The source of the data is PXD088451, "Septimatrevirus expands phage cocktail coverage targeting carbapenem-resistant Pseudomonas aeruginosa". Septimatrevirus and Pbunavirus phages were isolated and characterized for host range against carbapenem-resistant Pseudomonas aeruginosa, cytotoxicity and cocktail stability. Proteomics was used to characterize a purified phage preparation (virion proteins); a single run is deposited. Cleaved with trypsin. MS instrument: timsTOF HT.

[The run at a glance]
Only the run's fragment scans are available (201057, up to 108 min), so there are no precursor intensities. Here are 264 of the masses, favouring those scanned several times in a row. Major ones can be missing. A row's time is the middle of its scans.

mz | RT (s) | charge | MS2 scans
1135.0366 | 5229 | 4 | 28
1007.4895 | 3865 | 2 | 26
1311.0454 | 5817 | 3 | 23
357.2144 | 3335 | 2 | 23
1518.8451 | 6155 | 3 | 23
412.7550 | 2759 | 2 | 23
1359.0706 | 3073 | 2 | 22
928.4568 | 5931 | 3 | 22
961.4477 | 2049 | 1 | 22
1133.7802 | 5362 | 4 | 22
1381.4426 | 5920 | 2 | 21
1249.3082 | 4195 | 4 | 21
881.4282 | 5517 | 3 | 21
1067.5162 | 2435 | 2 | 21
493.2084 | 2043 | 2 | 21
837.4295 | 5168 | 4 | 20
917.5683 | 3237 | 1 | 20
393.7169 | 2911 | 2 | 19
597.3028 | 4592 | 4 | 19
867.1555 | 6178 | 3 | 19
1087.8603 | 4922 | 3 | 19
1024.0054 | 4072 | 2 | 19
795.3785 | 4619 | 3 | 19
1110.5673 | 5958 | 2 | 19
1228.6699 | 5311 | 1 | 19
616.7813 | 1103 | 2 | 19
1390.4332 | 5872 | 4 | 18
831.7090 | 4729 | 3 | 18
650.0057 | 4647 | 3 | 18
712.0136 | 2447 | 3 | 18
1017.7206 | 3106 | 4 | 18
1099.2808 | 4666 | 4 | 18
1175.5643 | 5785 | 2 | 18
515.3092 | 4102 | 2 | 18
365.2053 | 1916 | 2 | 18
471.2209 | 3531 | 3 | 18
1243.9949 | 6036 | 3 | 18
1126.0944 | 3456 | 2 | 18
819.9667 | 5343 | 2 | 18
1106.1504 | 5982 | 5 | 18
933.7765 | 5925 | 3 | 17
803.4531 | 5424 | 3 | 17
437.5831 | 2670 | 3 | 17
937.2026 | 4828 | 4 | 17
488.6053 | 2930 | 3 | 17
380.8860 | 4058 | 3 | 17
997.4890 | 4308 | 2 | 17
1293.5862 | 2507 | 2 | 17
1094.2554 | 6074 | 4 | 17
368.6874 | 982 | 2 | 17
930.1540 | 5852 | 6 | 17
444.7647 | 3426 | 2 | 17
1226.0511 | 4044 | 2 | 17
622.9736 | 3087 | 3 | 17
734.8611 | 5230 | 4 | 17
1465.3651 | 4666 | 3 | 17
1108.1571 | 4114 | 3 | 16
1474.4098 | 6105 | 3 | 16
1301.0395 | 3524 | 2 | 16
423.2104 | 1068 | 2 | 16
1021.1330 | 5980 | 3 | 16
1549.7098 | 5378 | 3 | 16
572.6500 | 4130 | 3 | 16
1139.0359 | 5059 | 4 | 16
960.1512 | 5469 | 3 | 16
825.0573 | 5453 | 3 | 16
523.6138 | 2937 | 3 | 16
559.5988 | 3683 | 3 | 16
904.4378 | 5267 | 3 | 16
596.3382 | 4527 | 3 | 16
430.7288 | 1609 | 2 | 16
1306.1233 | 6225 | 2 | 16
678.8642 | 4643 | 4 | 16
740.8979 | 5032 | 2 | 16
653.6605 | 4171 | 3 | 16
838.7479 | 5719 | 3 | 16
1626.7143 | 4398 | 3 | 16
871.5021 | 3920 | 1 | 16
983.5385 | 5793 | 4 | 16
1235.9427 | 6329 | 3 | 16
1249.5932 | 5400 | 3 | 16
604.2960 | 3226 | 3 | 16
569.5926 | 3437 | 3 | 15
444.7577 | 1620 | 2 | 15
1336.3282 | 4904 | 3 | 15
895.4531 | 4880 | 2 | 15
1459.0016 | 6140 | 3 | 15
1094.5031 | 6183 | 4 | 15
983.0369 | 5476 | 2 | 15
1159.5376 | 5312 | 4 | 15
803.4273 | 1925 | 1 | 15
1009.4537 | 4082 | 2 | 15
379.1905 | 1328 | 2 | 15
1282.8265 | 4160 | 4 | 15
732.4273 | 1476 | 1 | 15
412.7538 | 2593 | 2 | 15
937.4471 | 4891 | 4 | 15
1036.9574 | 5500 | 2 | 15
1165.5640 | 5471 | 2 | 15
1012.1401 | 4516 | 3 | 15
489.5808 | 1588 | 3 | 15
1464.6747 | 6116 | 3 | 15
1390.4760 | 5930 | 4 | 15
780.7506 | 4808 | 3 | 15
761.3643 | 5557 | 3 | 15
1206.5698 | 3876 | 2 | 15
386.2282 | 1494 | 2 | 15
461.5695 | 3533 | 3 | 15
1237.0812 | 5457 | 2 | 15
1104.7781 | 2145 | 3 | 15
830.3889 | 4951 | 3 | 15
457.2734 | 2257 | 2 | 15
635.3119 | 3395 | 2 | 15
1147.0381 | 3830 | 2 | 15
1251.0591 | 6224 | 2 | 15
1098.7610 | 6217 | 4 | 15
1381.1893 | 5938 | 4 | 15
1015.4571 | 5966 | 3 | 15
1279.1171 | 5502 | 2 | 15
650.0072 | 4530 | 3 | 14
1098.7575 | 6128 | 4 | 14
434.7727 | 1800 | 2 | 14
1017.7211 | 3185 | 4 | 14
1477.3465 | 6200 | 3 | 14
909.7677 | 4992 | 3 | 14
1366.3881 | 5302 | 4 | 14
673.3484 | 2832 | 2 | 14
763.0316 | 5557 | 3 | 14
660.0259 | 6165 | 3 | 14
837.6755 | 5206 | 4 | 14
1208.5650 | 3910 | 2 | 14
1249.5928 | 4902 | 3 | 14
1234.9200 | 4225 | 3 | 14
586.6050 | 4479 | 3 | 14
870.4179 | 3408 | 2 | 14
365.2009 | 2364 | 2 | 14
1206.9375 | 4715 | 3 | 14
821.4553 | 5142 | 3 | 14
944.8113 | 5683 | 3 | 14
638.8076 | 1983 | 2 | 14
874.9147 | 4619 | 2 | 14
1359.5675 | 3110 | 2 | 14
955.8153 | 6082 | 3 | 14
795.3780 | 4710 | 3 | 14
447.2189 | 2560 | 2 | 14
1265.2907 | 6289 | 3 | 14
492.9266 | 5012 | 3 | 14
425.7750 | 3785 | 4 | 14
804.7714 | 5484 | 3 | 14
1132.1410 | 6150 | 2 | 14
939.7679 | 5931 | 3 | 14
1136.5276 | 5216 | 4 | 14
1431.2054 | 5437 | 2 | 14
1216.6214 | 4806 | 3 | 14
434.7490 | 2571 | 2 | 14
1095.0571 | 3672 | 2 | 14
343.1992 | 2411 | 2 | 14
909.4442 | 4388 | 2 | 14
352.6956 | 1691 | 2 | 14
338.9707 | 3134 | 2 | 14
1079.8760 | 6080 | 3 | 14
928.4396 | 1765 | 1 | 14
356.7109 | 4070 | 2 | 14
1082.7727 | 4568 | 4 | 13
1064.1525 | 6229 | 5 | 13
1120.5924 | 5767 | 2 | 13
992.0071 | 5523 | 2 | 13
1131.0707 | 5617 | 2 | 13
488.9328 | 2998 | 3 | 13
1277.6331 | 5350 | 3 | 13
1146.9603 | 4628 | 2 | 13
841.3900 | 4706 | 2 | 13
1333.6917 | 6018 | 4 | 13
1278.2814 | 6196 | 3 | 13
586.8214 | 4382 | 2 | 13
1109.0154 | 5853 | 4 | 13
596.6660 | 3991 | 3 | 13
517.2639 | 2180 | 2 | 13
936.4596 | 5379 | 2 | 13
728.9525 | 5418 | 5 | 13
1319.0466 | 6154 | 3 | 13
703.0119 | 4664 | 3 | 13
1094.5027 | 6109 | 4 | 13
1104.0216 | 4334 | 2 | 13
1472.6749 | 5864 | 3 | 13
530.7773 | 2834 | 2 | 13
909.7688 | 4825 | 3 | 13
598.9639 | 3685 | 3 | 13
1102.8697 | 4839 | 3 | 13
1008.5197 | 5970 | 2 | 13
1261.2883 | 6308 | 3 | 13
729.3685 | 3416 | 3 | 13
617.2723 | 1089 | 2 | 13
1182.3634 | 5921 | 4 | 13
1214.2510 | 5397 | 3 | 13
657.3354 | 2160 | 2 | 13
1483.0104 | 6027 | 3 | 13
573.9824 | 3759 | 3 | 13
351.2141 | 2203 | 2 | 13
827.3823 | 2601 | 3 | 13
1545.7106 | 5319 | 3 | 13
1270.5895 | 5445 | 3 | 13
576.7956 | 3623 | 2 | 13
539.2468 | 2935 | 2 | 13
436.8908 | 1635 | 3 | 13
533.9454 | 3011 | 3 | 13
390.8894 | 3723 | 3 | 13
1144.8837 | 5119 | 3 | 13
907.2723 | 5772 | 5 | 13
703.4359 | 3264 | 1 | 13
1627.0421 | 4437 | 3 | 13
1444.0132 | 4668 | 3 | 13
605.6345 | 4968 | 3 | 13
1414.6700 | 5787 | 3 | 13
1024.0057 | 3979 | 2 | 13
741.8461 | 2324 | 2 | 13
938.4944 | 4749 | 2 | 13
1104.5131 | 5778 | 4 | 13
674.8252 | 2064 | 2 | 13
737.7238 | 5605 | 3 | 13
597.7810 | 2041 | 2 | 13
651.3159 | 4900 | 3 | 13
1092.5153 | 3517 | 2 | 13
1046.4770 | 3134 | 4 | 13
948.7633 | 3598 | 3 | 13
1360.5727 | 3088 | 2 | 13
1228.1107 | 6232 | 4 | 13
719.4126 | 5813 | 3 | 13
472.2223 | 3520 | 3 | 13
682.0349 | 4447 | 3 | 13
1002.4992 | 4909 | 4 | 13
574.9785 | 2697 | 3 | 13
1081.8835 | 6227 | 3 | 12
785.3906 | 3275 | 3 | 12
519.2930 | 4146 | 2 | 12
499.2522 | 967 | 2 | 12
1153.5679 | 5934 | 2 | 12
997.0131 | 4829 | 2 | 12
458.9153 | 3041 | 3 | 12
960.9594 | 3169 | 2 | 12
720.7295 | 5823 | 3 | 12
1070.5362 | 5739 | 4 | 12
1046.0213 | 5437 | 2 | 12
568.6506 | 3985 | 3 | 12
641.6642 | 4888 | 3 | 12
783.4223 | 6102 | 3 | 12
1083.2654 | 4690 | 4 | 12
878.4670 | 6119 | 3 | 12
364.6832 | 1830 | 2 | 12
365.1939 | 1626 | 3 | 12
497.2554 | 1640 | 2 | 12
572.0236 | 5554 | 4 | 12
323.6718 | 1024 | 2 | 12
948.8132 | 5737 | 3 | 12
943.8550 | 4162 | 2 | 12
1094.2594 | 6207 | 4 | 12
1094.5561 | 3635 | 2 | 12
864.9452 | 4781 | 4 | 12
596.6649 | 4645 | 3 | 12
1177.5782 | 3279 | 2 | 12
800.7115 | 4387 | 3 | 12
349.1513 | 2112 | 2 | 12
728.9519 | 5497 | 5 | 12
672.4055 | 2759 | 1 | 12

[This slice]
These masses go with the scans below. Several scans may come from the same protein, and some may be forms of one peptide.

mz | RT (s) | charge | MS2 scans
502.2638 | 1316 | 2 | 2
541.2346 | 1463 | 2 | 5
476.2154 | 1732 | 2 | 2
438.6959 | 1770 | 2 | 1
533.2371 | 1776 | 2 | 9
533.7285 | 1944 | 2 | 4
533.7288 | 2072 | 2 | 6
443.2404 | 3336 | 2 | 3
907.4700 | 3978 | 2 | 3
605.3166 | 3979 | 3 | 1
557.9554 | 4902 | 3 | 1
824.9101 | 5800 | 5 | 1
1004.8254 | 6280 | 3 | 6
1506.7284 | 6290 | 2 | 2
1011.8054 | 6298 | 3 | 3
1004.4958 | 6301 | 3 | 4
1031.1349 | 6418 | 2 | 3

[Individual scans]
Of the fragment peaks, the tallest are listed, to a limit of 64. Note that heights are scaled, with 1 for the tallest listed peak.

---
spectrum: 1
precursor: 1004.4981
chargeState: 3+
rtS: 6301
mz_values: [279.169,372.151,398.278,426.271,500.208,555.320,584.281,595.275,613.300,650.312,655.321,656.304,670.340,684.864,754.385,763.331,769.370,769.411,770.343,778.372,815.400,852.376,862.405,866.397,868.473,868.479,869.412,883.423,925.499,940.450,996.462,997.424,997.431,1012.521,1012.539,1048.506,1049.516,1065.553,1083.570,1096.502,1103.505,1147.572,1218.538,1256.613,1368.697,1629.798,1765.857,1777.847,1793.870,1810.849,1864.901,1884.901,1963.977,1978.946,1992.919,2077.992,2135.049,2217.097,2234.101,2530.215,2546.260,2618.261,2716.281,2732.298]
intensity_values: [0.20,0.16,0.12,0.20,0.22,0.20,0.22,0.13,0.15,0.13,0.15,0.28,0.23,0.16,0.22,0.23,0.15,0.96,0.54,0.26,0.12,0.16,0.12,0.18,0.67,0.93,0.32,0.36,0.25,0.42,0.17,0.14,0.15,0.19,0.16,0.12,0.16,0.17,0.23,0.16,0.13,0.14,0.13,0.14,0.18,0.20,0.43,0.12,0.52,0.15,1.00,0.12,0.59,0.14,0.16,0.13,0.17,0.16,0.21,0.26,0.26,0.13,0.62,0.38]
Ions assigned: y2 (279.169), NAAD internal (372.151), a5 (398.278), b5 (426.271), b6 (555.320), y6 (650.312), b7 (670.340), b8 (769.411), y7 (778.372), b9 (868.479), b10 (925.499), b11 (1012.539), y10 (1048.506), b12-H2O (1065.553), b12 (1083.570), y11 (1147.572), b15 (1368.697), a18 (1765.857), b18 (1793.870), b19 (1864.901), b20 (1963.977), b21 (2077.992), b22 (2135.049), b23-NH3 (2217.097), b23 (2234.101), b26-NH3 (2530.215), b27 (2618.261), b28-NH3 (2716.281)
Assignment: GLALAEDVVGSAGDLFDYAVNGVQNAADLF (99%)

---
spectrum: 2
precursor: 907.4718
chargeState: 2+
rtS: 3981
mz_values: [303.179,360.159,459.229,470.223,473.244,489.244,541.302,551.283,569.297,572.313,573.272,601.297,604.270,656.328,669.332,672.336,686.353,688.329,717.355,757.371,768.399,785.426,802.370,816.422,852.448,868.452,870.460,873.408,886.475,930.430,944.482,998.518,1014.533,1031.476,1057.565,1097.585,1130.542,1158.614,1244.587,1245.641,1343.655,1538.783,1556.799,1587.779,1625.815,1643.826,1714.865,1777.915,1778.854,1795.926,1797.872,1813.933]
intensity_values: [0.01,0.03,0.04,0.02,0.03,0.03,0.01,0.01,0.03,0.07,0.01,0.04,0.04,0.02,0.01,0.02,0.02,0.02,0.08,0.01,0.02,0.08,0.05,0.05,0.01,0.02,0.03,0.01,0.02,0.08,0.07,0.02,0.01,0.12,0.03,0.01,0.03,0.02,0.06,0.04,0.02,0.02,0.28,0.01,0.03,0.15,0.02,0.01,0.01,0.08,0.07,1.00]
Ions assigned: y2 (303.179), b5 (470.223), y4 (489.244), a6 (541.302), b6-H2O (551.283), b6 (569.297), y5 (604.270), b7 (656.328), y6 (717.355), b8 (757.371), y7 (816.422), b9-H2O (852.448), b9 (870.460), y8 (944.482), b10 (998.518), y9 (1057.565), b11 (1097.585), y10 (1158.614), y11 (1245.641), y14-H2O (1538.783), y14 (1556.799), y15-H2O (1625.815), y15 (1643.826), y16 (1714.865), p (1813.933)
Assignment: VASPDVSTLQVLDGEQR (99%)
Probably co-isolated: IDMLVNVTGANSPEEAR [z=2] - b3 (360.159), b4 (473.244), b5 (572.313), y5 (601.297), b6 (686.353), y6 (688.329), b7 (785.426), y7 (802.370), y8 (873.408), b8 (886.475), y9 (930.430), b10 (1014.533), y10 (1031.476), y11 (1130.542), y12 (1244.587), y13 (1343.655), y15 (1587.779)

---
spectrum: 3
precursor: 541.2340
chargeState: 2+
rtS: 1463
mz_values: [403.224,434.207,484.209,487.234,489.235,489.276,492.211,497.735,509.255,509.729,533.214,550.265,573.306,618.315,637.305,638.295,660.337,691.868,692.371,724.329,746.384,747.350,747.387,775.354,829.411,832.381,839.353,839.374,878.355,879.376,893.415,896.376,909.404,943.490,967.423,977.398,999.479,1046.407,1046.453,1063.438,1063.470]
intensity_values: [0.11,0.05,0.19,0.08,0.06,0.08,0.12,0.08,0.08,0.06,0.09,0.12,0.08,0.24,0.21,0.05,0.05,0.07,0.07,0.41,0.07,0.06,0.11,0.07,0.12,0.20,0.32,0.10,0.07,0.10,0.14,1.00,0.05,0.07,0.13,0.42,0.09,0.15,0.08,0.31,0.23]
Ions assigned: y3 (403.224), y9++ (484.209), y4 (550.265), y5 (637.305), y6 (724.329), y7-CH4SO (775.354), y8-CH4SO (832.381), y7 (839.353), y8-H2O (878.355), y8 (896.376), y9 (967.423)
Assignment: NAGDSSM[Oxidation]IDR (99%)

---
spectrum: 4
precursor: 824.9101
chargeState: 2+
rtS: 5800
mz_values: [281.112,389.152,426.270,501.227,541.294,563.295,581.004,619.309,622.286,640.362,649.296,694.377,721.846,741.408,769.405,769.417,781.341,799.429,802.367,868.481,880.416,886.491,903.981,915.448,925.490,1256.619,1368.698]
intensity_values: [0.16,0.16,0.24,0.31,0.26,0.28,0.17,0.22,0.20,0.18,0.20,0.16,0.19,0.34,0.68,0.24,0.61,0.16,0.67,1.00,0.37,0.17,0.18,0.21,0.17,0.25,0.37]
Against scan 1, this peptide measures about 1362.67 Da lighter. Recurring here: that scan's b5, b8, b9, b10 and b15.
Ions assigned: y2 (281.112), b5 (426.270), a8 (741.408), b8 (769.405), y8 (781.341), b9 (868.481), y9 (880.416), b10 (925.490), b15 (1368.698)
Assignment: GLALAEDVVGSAGDLFD (90%)

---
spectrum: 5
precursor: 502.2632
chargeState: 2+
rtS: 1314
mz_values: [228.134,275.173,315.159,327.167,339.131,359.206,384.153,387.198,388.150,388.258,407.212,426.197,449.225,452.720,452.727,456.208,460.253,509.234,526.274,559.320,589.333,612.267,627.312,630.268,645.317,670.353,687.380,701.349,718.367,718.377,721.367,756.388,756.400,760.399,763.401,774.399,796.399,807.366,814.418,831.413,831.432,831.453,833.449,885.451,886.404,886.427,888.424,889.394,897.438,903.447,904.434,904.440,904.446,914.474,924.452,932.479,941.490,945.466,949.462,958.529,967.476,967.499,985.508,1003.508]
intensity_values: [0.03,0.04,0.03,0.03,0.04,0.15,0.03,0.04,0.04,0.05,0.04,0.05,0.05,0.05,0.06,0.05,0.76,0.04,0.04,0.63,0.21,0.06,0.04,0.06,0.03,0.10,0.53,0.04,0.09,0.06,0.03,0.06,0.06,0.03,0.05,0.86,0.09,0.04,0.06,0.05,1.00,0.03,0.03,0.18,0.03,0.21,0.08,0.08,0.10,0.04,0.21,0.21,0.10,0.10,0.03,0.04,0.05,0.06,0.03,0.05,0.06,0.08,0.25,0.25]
Ions assigned: QV internal (228.134), y3 (359.206), y8-H2O++ (407.212), y4 (460.253), y5 (559.320), b7-H2O (627.312), b7 (645.317), y6-NH3 (670.353), y6 (687.380), y7-H2O (756.400), y7 (774.399), y8-NH3 (814.418), y8 (831.432), y9-H2O (914.474), y9 (932.479)
Assignment: ATGSQVTSPR (99%)

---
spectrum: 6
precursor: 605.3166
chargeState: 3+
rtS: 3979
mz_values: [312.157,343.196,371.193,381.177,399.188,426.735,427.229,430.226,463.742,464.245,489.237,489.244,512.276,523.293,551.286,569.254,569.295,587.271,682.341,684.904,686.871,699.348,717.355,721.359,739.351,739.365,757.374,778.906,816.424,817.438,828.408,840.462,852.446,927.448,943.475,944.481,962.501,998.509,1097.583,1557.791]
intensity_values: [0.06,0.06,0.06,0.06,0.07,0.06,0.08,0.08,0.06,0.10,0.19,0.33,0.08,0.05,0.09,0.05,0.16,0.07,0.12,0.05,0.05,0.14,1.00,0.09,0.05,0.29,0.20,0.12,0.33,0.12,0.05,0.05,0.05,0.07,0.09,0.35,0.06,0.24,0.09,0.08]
Same neutral mass as scan 2, at another charge and at about the same time. Recurring here: scan 2's b6, b8, b10, b11, y4, y6, y7 and y8.
Ions assigned: PDV internal (312.157), TLQ internal (343.196), SPDV internal (399.188), y8-H2O++ (463.742), y4 (489.244), b6-H2O (551.286), b6 (569.295), y6-H2O (699.348), y6 (717.355), b8-H2O (739.365), b8 (757.374), y14++ (778.906), y7 (816.424), b9-H2O (852.446), y8-NH3 (927.448), y8 (944.481), b10 (998.509), b11 (1097.583)
Assignment: VASPDVSTLQVLDGEQR (90%)

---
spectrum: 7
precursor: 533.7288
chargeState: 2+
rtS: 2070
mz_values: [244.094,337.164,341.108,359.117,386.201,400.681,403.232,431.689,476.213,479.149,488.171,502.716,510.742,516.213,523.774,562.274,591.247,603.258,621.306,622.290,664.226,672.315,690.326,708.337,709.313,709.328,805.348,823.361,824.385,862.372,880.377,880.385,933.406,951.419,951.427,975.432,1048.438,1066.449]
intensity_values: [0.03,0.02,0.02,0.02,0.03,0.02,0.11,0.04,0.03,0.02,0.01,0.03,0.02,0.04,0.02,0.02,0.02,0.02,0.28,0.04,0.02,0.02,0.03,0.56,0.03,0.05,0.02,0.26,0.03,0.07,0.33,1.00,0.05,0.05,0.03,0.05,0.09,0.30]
Ions assigned: b3 (244.094), b4-H2O (341.108), b4 (359.117), y3-NH3 (386.201), y3 (403.232), y8-H2O++ (431.689), y9++ (476.213), y5 (621.306), b7 (664.226), y6-H2O (690.326), y6 (708.337), y7-H2O (805.348), y7 (823.361), y8-H2O (862.372), y8 (880.385), y9-H2O (933.406), y9 (951.419), p (1066.449)
Assignment: N[Deamidated]AGDSSMIDR (99%)

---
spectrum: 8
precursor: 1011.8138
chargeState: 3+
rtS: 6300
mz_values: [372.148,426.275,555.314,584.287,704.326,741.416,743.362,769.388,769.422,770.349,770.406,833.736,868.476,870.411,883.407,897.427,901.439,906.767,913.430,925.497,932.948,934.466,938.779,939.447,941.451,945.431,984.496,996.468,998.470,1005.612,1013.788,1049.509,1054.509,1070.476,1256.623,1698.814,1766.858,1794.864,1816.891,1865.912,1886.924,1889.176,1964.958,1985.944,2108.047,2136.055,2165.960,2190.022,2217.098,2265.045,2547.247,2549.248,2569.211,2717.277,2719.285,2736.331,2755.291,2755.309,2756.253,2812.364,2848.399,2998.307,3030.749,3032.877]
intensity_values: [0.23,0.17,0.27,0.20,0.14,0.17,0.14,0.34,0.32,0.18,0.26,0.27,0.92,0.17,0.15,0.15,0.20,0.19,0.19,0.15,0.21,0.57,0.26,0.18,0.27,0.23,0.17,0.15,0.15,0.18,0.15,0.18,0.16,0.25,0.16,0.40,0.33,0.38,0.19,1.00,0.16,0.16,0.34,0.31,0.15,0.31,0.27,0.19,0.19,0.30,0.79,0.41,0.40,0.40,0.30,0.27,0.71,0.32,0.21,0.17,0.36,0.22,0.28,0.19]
Ions assigned: b5 (426.275), b6 (555.314), a8 (741.416), b8 (769.422), b9 (868.476), b10 (925.497), y9 (934.466), b20 (1985.944), y21 (2165.960), y22 (2265.045), b26 (2569.211), b28 (2755.291)
Assignment: GLALAEDVVGSAGDLFDYAVNGVQNAADLF + a sodium ion in place of a proton (+21.982 Da) (site open) (40%)

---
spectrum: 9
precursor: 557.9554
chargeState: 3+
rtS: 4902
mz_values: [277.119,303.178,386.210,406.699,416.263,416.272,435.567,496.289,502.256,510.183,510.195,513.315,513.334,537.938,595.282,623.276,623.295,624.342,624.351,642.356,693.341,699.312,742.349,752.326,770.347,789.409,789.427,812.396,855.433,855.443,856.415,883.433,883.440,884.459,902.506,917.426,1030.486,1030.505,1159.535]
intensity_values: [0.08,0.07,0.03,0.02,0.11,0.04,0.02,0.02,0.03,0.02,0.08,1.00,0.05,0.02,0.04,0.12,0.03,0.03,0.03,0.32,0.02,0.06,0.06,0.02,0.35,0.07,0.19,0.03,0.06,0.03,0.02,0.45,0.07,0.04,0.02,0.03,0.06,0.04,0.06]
Ions assigned: FE internal (277.119), y3 (303.178), y7-H2O++ (386.210), y4 (416.263), y5-NH3 (496.289), b5 (510.195), y5 (513.315), a6 (595.282), b6 (623.276), y6-H2O (624.342), y6 (642.356), a7 (742.349), b7 (770.347), y7 (789.427), a8 (855.433), b8 (883.433), y8 (902.506), b9 (1030.505), b10 (1159.535)
Assignment: AGEHDLFLFEPLAGR (99%)

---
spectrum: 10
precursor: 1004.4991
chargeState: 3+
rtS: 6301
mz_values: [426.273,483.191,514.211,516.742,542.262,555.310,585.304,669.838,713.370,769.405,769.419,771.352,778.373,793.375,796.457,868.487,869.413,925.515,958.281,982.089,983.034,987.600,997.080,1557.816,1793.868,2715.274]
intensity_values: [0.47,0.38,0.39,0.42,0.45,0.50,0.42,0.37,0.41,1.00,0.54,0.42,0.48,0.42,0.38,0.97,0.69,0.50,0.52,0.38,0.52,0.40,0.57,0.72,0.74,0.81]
The same precursor as scan 1 and at about the same time. Shared peaks include scan 1's b5, b6, b8, b9, b10, b18 and y7.
Ions assigned: b5 (426.273), b6 (555.310), b8 (769.405), y7 (778.373), b9 (868.487), b10 (925.515), b18 (1793.868), b28-H2O (2715.274)
Assignment: GLALAEDVVGSAGDLFDYAVNGVQNAADLF (60%)

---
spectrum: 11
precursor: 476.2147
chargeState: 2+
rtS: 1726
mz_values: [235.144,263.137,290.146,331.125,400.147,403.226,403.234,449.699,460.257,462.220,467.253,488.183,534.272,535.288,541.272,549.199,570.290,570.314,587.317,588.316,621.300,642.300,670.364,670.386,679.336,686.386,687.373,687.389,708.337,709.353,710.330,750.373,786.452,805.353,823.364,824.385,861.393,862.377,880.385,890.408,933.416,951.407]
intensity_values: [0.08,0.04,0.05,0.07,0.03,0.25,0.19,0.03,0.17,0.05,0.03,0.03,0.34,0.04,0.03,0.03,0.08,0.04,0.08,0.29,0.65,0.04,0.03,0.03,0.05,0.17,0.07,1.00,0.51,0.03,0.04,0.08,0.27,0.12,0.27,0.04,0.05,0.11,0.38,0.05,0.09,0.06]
Compared with scan 7, the neutral mass is about 115.03 Da lighter. The peaks in common include scan 7's y3, y5, y6, y7 and y8. Moved by the same mass: scan 7's b7 to 549.199 (b6 here).
Ions assigned: y2 (290.146), b4 (331.125), b5-H2O (400.147), y3 (403.234), y4 (534.272), b6 (549.199), y5 (621.300), y6 (708.337), y7-H2O (805.353), y7 (823.364), y8-H2O (862.377), y8 (880.385)
Assignment: AGDSSMIDR (99%)

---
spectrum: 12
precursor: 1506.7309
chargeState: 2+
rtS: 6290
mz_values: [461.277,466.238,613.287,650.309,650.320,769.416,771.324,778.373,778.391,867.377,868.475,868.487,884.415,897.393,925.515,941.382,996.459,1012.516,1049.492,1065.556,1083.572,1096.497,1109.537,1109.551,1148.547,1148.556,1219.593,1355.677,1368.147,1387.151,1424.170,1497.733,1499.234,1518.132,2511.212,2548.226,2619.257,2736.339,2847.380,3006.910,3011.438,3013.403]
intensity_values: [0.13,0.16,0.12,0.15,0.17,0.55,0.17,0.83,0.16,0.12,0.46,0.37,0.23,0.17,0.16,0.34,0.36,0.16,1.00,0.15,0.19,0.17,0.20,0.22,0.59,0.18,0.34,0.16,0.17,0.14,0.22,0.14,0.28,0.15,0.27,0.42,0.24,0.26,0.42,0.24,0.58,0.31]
Relative to scan 1, the neutral mass is about 0.97 Da heavier. Shared peaks include scan 1's b8, b9, b10, b11, b12, y6 and y7. Moved by the same mass: that scan's b27 to 2619.257, y10 to 1049.492, y11 to 1148.556.
Ions assigned: y6 (650.309), b8 (769.416), y7 (778.373), b9 (868.475), b10 (925.515), b11 (1012.516), y10 (1049.492), b12-H2O (1065.556), b12 (1083.572), y11 (1148.556), y12 (1219.593), p-H2O++ (1497.733), b26 (2548.226), b27 (2619.257), b29 (2847.380)
Assignment: GLALAEDVVGSAGDLFDYAVN[Deamidated]GVQNAADLF (85%)

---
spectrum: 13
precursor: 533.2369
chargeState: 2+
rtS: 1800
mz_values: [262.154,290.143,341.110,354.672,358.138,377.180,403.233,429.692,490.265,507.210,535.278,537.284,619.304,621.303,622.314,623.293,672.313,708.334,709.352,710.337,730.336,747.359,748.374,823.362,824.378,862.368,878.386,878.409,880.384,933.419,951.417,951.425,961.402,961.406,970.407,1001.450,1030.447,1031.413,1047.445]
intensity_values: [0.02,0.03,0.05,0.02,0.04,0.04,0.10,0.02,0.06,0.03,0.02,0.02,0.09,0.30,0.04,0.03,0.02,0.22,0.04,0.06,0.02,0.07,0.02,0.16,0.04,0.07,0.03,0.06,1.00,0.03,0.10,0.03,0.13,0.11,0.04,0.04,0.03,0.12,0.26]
Against scan 7, the neutral mass is about 0.98 Da lighter. Shared peaks include that scan's y3, y5, y6, y7, y8 and y9. Shifted by that mass: that scan's b4 to 358.138.
Ions assigned: y2 (290.143), b4-NH3 (341.110), y6++ (354.672), b4 (358.138), y3 (403.233), y5 (621.303), y6 (708.334), y7 (823.362), y8-H2O (862.368), y8 (880.384), y9-H2O (933.419), y9 (951.417)
Assignment: NAGDSSMIDR (99%)

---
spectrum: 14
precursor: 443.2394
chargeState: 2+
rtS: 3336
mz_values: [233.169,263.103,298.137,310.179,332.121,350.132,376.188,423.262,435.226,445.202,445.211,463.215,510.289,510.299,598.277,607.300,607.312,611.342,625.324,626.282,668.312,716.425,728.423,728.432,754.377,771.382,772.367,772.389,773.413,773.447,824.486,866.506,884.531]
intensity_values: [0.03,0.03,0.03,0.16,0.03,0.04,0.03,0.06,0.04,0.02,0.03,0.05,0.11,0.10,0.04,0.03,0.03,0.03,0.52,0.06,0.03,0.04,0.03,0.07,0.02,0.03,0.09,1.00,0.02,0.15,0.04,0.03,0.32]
Ions assigned: a2 (233.169), FD internal (263.103), y2 (310.179), b3 (376.188), y3 (423.262), a4 (435.226), b4-H2O (445.211), b4 (463.215), y4 (510.289), y5-H2O (607.312), y5 (625.324), y6-H2O (754.377), y6 (772.389)
Assignment: IFDSLYK (99%)

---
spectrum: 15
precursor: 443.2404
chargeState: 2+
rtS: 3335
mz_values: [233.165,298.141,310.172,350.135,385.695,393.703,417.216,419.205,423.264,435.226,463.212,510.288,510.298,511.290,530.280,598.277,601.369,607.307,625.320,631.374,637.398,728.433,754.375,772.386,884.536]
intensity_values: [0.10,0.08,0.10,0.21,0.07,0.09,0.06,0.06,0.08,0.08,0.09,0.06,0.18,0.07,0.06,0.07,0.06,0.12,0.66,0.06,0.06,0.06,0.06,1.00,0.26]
Same precursor as scan 14 and at about the same time. The peaks in common include scan 14's b4, y2, y3, y4, y5 and y6.
Ions assigned: a2 (233.165), y2 (310.172), FDS internal (350.135), y3 (423.264), b4 (463.212), y4 (510.288), y5-H2O (607.307), y5 (625.320), y6-H2O (754.375), y6 (772.386)
Assignment: IFDSLYK (99%)

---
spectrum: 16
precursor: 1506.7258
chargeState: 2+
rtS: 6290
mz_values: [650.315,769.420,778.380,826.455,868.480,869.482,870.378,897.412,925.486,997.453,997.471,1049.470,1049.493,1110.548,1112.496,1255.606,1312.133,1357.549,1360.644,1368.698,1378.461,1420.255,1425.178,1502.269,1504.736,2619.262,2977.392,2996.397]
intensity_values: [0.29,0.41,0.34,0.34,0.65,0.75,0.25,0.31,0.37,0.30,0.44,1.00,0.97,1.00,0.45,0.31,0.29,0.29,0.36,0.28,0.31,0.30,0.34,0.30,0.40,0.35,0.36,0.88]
The same precursor as scan 12 and at about the same time. The peaks in common include that scan's b8, b9, b27, y6, y7 and y10.
Ions assigned: y6 (650.315), b8 (769.420), y7 (778.380), b9 (868.480), b10 (925.486), y10 (1049.493), b14 (1255.606), b15 (1368.698), b27 (2619.262)
Assignment: GLALAEDVVGSAGDLFDYAVN[Deamidated]GVQNAADLF (90%)

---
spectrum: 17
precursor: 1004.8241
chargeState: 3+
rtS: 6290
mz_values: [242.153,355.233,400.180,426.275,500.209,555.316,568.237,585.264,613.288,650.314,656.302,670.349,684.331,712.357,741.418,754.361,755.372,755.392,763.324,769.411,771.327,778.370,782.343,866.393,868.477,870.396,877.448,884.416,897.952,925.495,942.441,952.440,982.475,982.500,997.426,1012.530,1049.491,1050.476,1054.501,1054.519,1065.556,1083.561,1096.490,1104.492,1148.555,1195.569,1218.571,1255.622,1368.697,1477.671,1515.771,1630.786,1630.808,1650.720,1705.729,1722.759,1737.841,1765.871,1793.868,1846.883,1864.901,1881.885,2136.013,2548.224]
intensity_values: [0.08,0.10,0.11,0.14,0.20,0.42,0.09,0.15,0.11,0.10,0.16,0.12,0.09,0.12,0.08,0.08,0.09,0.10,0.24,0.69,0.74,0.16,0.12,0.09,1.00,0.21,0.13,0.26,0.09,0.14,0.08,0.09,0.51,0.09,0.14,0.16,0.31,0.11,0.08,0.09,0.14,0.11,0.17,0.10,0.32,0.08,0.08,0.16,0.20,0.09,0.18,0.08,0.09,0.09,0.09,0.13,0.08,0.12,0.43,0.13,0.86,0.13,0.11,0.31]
Same neutral mass as scan 12, in a different charge state and at about the same time. The peaks in common include scan 12's b10, b11, b12, b26, y6, y7, y10 and y11.
Ions assigned: b3 (242.153), b4 (355.233), N[Deamidated]GVQ internal (400.180), b5 (426.275), b6 (555.316), y6 (650.314), b7 (670.349), a8 (741.418), b8 (769.411), y7 (778.370), b9 (868.477), y8 (877.448), b10 (925.495), b11 (1012.530), y10 (1049.491), b12-H2O (1065.556), b12 (1083.561), y11 (1148.555), b14 (1255.622), b15 (1368.697), b16 (1515.771), b17 (1630.786), a18 (1765.871), b18 (1793.868), b19-H2O (1846.883), b19 (1864.901), b22 (2136.013), b26 (2548.224)
Assignment: GLALAEDVVGSAGDLFDYAVN[Deamidated]GVQNAADLF (95%)

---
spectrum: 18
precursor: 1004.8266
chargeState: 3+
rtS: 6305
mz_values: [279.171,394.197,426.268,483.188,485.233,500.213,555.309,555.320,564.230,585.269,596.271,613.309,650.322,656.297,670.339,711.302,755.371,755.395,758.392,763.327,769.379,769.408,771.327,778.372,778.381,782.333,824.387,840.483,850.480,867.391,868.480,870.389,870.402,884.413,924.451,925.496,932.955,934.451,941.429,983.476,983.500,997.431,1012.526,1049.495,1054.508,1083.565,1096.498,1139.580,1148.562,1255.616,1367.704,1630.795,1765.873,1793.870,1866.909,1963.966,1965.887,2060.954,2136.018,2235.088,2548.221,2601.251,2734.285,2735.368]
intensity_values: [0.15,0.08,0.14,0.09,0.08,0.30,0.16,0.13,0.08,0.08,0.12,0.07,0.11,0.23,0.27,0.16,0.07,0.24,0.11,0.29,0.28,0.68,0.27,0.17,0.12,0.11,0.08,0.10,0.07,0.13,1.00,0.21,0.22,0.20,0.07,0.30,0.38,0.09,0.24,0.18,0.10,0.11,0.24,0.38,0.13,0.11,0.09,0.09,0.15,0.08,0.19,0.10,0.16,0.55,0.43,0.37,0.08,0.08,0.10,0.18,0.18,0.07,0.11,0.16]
The same precursor as scan 17 and at about the same time. The peaks in common include scan 17's b17, b18, b22, b26, y6, y7, y10 and y11.
Ions assigned: y2 (279.171), y3 (394.197), b5 (426.268), b6 (555.309), y6 (650.322), b7 (670.339), b8 (769.408), y7 (778.372), a9 (840.483), b9-H2O (850.480), b9 (868.480), b10 (925.496), y9 (934.451), b11 (1012.526), y10 (1049.495), b12 (1083.565), y11 (1148.562), b14 (1255.616), b17 (1630.795), a18 (1765.873), b18 (1793.870), b20 (1963.966), b21-H2O (2060.954), b22 (2136.018), b23 (2235.088), b26 (2548.221), b27-H2O (2601.251), b28 (2734.285)
Assignment: GLALAEDVVGSAGDLFDYAVN[Deamidated]GVQNAADLF (98%)

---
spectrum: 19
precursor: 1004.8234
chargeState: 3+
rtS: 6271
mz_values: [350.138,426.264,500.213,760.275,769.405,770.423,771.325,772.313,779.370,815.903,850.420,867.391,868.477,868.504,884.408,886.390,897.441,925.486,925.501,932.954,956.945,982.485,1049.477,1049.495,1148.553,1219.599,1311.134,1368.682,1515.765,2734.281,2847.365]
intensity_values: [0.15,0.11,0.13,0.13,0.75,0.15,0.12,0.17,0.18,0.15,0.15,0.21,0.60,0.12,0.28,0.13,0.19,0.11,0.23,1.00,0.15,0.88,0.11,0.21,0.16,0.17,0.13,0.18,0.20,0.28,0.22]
Ions assigned: b5 (426.264), b8 (769.405), y7 (779.370), b9 (868.477), b10 (925.501), y10 (1049.495), y11 (1148.553), y12 (1219.599), b15 (1368.682), b16 (1515.765), b28 (2734.281), b29 (2847.365)
Assignment: GLALAEDVVGSAGDLFDYAVNGVQN[Deamidated]AADLF (45%) or GLALAEDVVGSAGDLFDYAVN[Deamidated]GVQNAADLF (35%) or GLALAEDVVGSAGDLFDYAVNGVQ[Deamidated]NAADLF (10%)

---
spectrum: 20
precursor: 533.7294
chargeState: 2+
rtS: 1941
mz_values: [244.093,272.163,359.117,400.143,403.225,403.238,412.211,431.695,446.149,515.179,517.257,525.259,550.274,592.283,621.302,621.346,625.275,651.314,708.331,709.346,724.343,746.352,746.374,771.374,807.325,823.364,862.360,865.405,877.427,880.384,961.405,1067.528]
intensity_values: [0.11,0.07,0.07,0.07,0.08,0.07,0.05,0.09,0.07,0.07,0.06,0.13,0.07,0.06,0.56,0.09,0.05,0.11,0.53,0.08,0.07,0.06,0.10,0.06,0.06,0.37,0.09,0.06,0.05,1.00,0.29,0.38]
Same precursor as scan 7, but 2 min earlier. The peaks in common include scan 7's b3, b4, y3, y5, y6, y7 and y8.
Ions assigned: b3 (244.093), b4 (359.117), y3 (403.225), y8-H2O++ (431.695), b5 (446.149), b6-H2O (515.179), y5 (621.302), y6 (708.331), y7 (823.364), y8-H2O (862.360), y8 (880.384)
Assignment: N[Deamidated]AGDSSMIDR (98%)

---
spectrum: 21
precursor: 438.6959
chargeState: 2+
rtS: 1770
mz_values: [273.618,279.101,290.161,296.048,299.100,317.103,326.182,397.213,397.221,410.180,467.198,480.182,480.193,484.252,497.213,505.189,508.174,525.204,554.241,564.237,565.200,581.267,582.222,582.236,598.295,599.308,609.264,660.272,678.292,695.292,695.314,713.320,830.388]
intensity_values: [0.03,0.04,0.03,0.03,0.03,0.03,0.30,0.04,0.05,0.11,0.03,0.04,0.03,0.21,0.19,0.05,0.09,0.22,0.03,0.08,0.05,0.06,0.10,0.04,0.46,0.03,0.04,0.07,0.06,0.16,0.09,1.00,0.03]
Ions assigned: b2 (279.101), y3 (326.182), y4 (397.221), NSAH internal (410.180), y5 (484.252), y6-NH3 (581.267), y6 (598.295), y7-H2O (695.314), y7 (713.320)
Assignment: YDNSAHGL (99%)

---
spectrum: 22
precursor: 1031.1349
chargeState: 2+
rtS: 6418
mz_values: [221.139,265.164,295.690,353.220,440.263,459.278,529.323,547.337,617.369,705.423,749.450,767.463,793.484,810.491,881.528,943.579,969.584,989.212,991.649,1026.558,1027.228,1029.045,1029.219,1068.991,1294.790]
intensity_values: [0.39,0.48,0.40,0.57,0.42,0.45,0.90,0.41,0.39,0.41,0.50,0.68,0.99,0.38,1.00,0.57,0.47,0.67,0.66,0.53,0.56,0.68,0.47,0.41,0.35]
Ions assigned: none
Assignment: unidentified

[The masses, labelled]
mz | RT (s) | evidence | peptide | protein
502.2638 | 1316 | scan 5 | ATGSQVTSPR | -
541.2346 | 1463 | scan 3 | NAGDSSM[Oxidation]IDR | Uncharacterized protein (A0A6M4B796)
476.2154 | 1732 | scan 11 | AGDSSMIDR | Uncharacterized protein (A0A6M4B796)
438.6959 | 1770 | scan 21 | YDNSAHGL | -
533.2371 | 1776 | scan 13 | NAGDSSMIDR | Uncharacterized protein (A0A6M4B796)
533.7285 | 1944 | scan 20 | N[Deamidated]AGDSSMIDR | Uncharacterized protein (A0A6M4B796)
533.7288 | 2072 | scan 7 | N[Deamidated]AGDSSMIDR | Uncharacterized protein (A0A6M4B796)
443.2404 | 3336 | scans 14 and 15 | IFDSLYK | -
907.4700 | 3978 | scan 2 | VASPDVSTLQVLDGEQR | -
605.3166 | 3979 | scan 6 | VASPDVSTLQVLDGEQR | -
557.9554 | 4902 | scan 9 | AGEHDLFLFEPLAGR | -
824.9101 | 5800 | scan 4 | GLALAEDVVGSAGDLFD | Uncharacterized protein (A0A6M4B796)
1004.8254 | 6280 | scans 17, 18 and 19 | GLALAEDVVGSAGDLFDYAVN[Deamidated]GVQNAADLF | Uncharacterized protein (A0A6M4B796)
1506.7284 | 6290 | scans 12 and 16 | GLALAEDVVGSAGDLFDYAVN[Deamidated]GVQNAADLF | Uncharacterized protein (A0A6M4B796)
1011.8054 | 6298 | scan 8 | GLALAEDVVGSAGDLFDYAVNGVQNAADLF, carrying a sodium ion in place of a proton (+21.982 Da) at an undetermined site (only a guess) | Uncharacterized protein (A0A6M4B796), if the peptide is right
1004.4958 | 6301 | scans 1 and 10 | GLALAEDVVGSAGDLFDYAVNGVQNAADLF | Uncharacterized protein (A0A6M4B796)
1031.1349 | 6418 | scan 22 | unknown | -

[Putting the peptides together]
- Scans 1, 3, 4, 7, 11, 12, 13, 16, 17, 18, 19 and 20: 4 peptides of Uncharacterized protein (A0A6M4B796, Pseudomonas phage Epa15). These scans cover residues 140-179 of its 179 residues. Scans 8 and 10 may belong here too.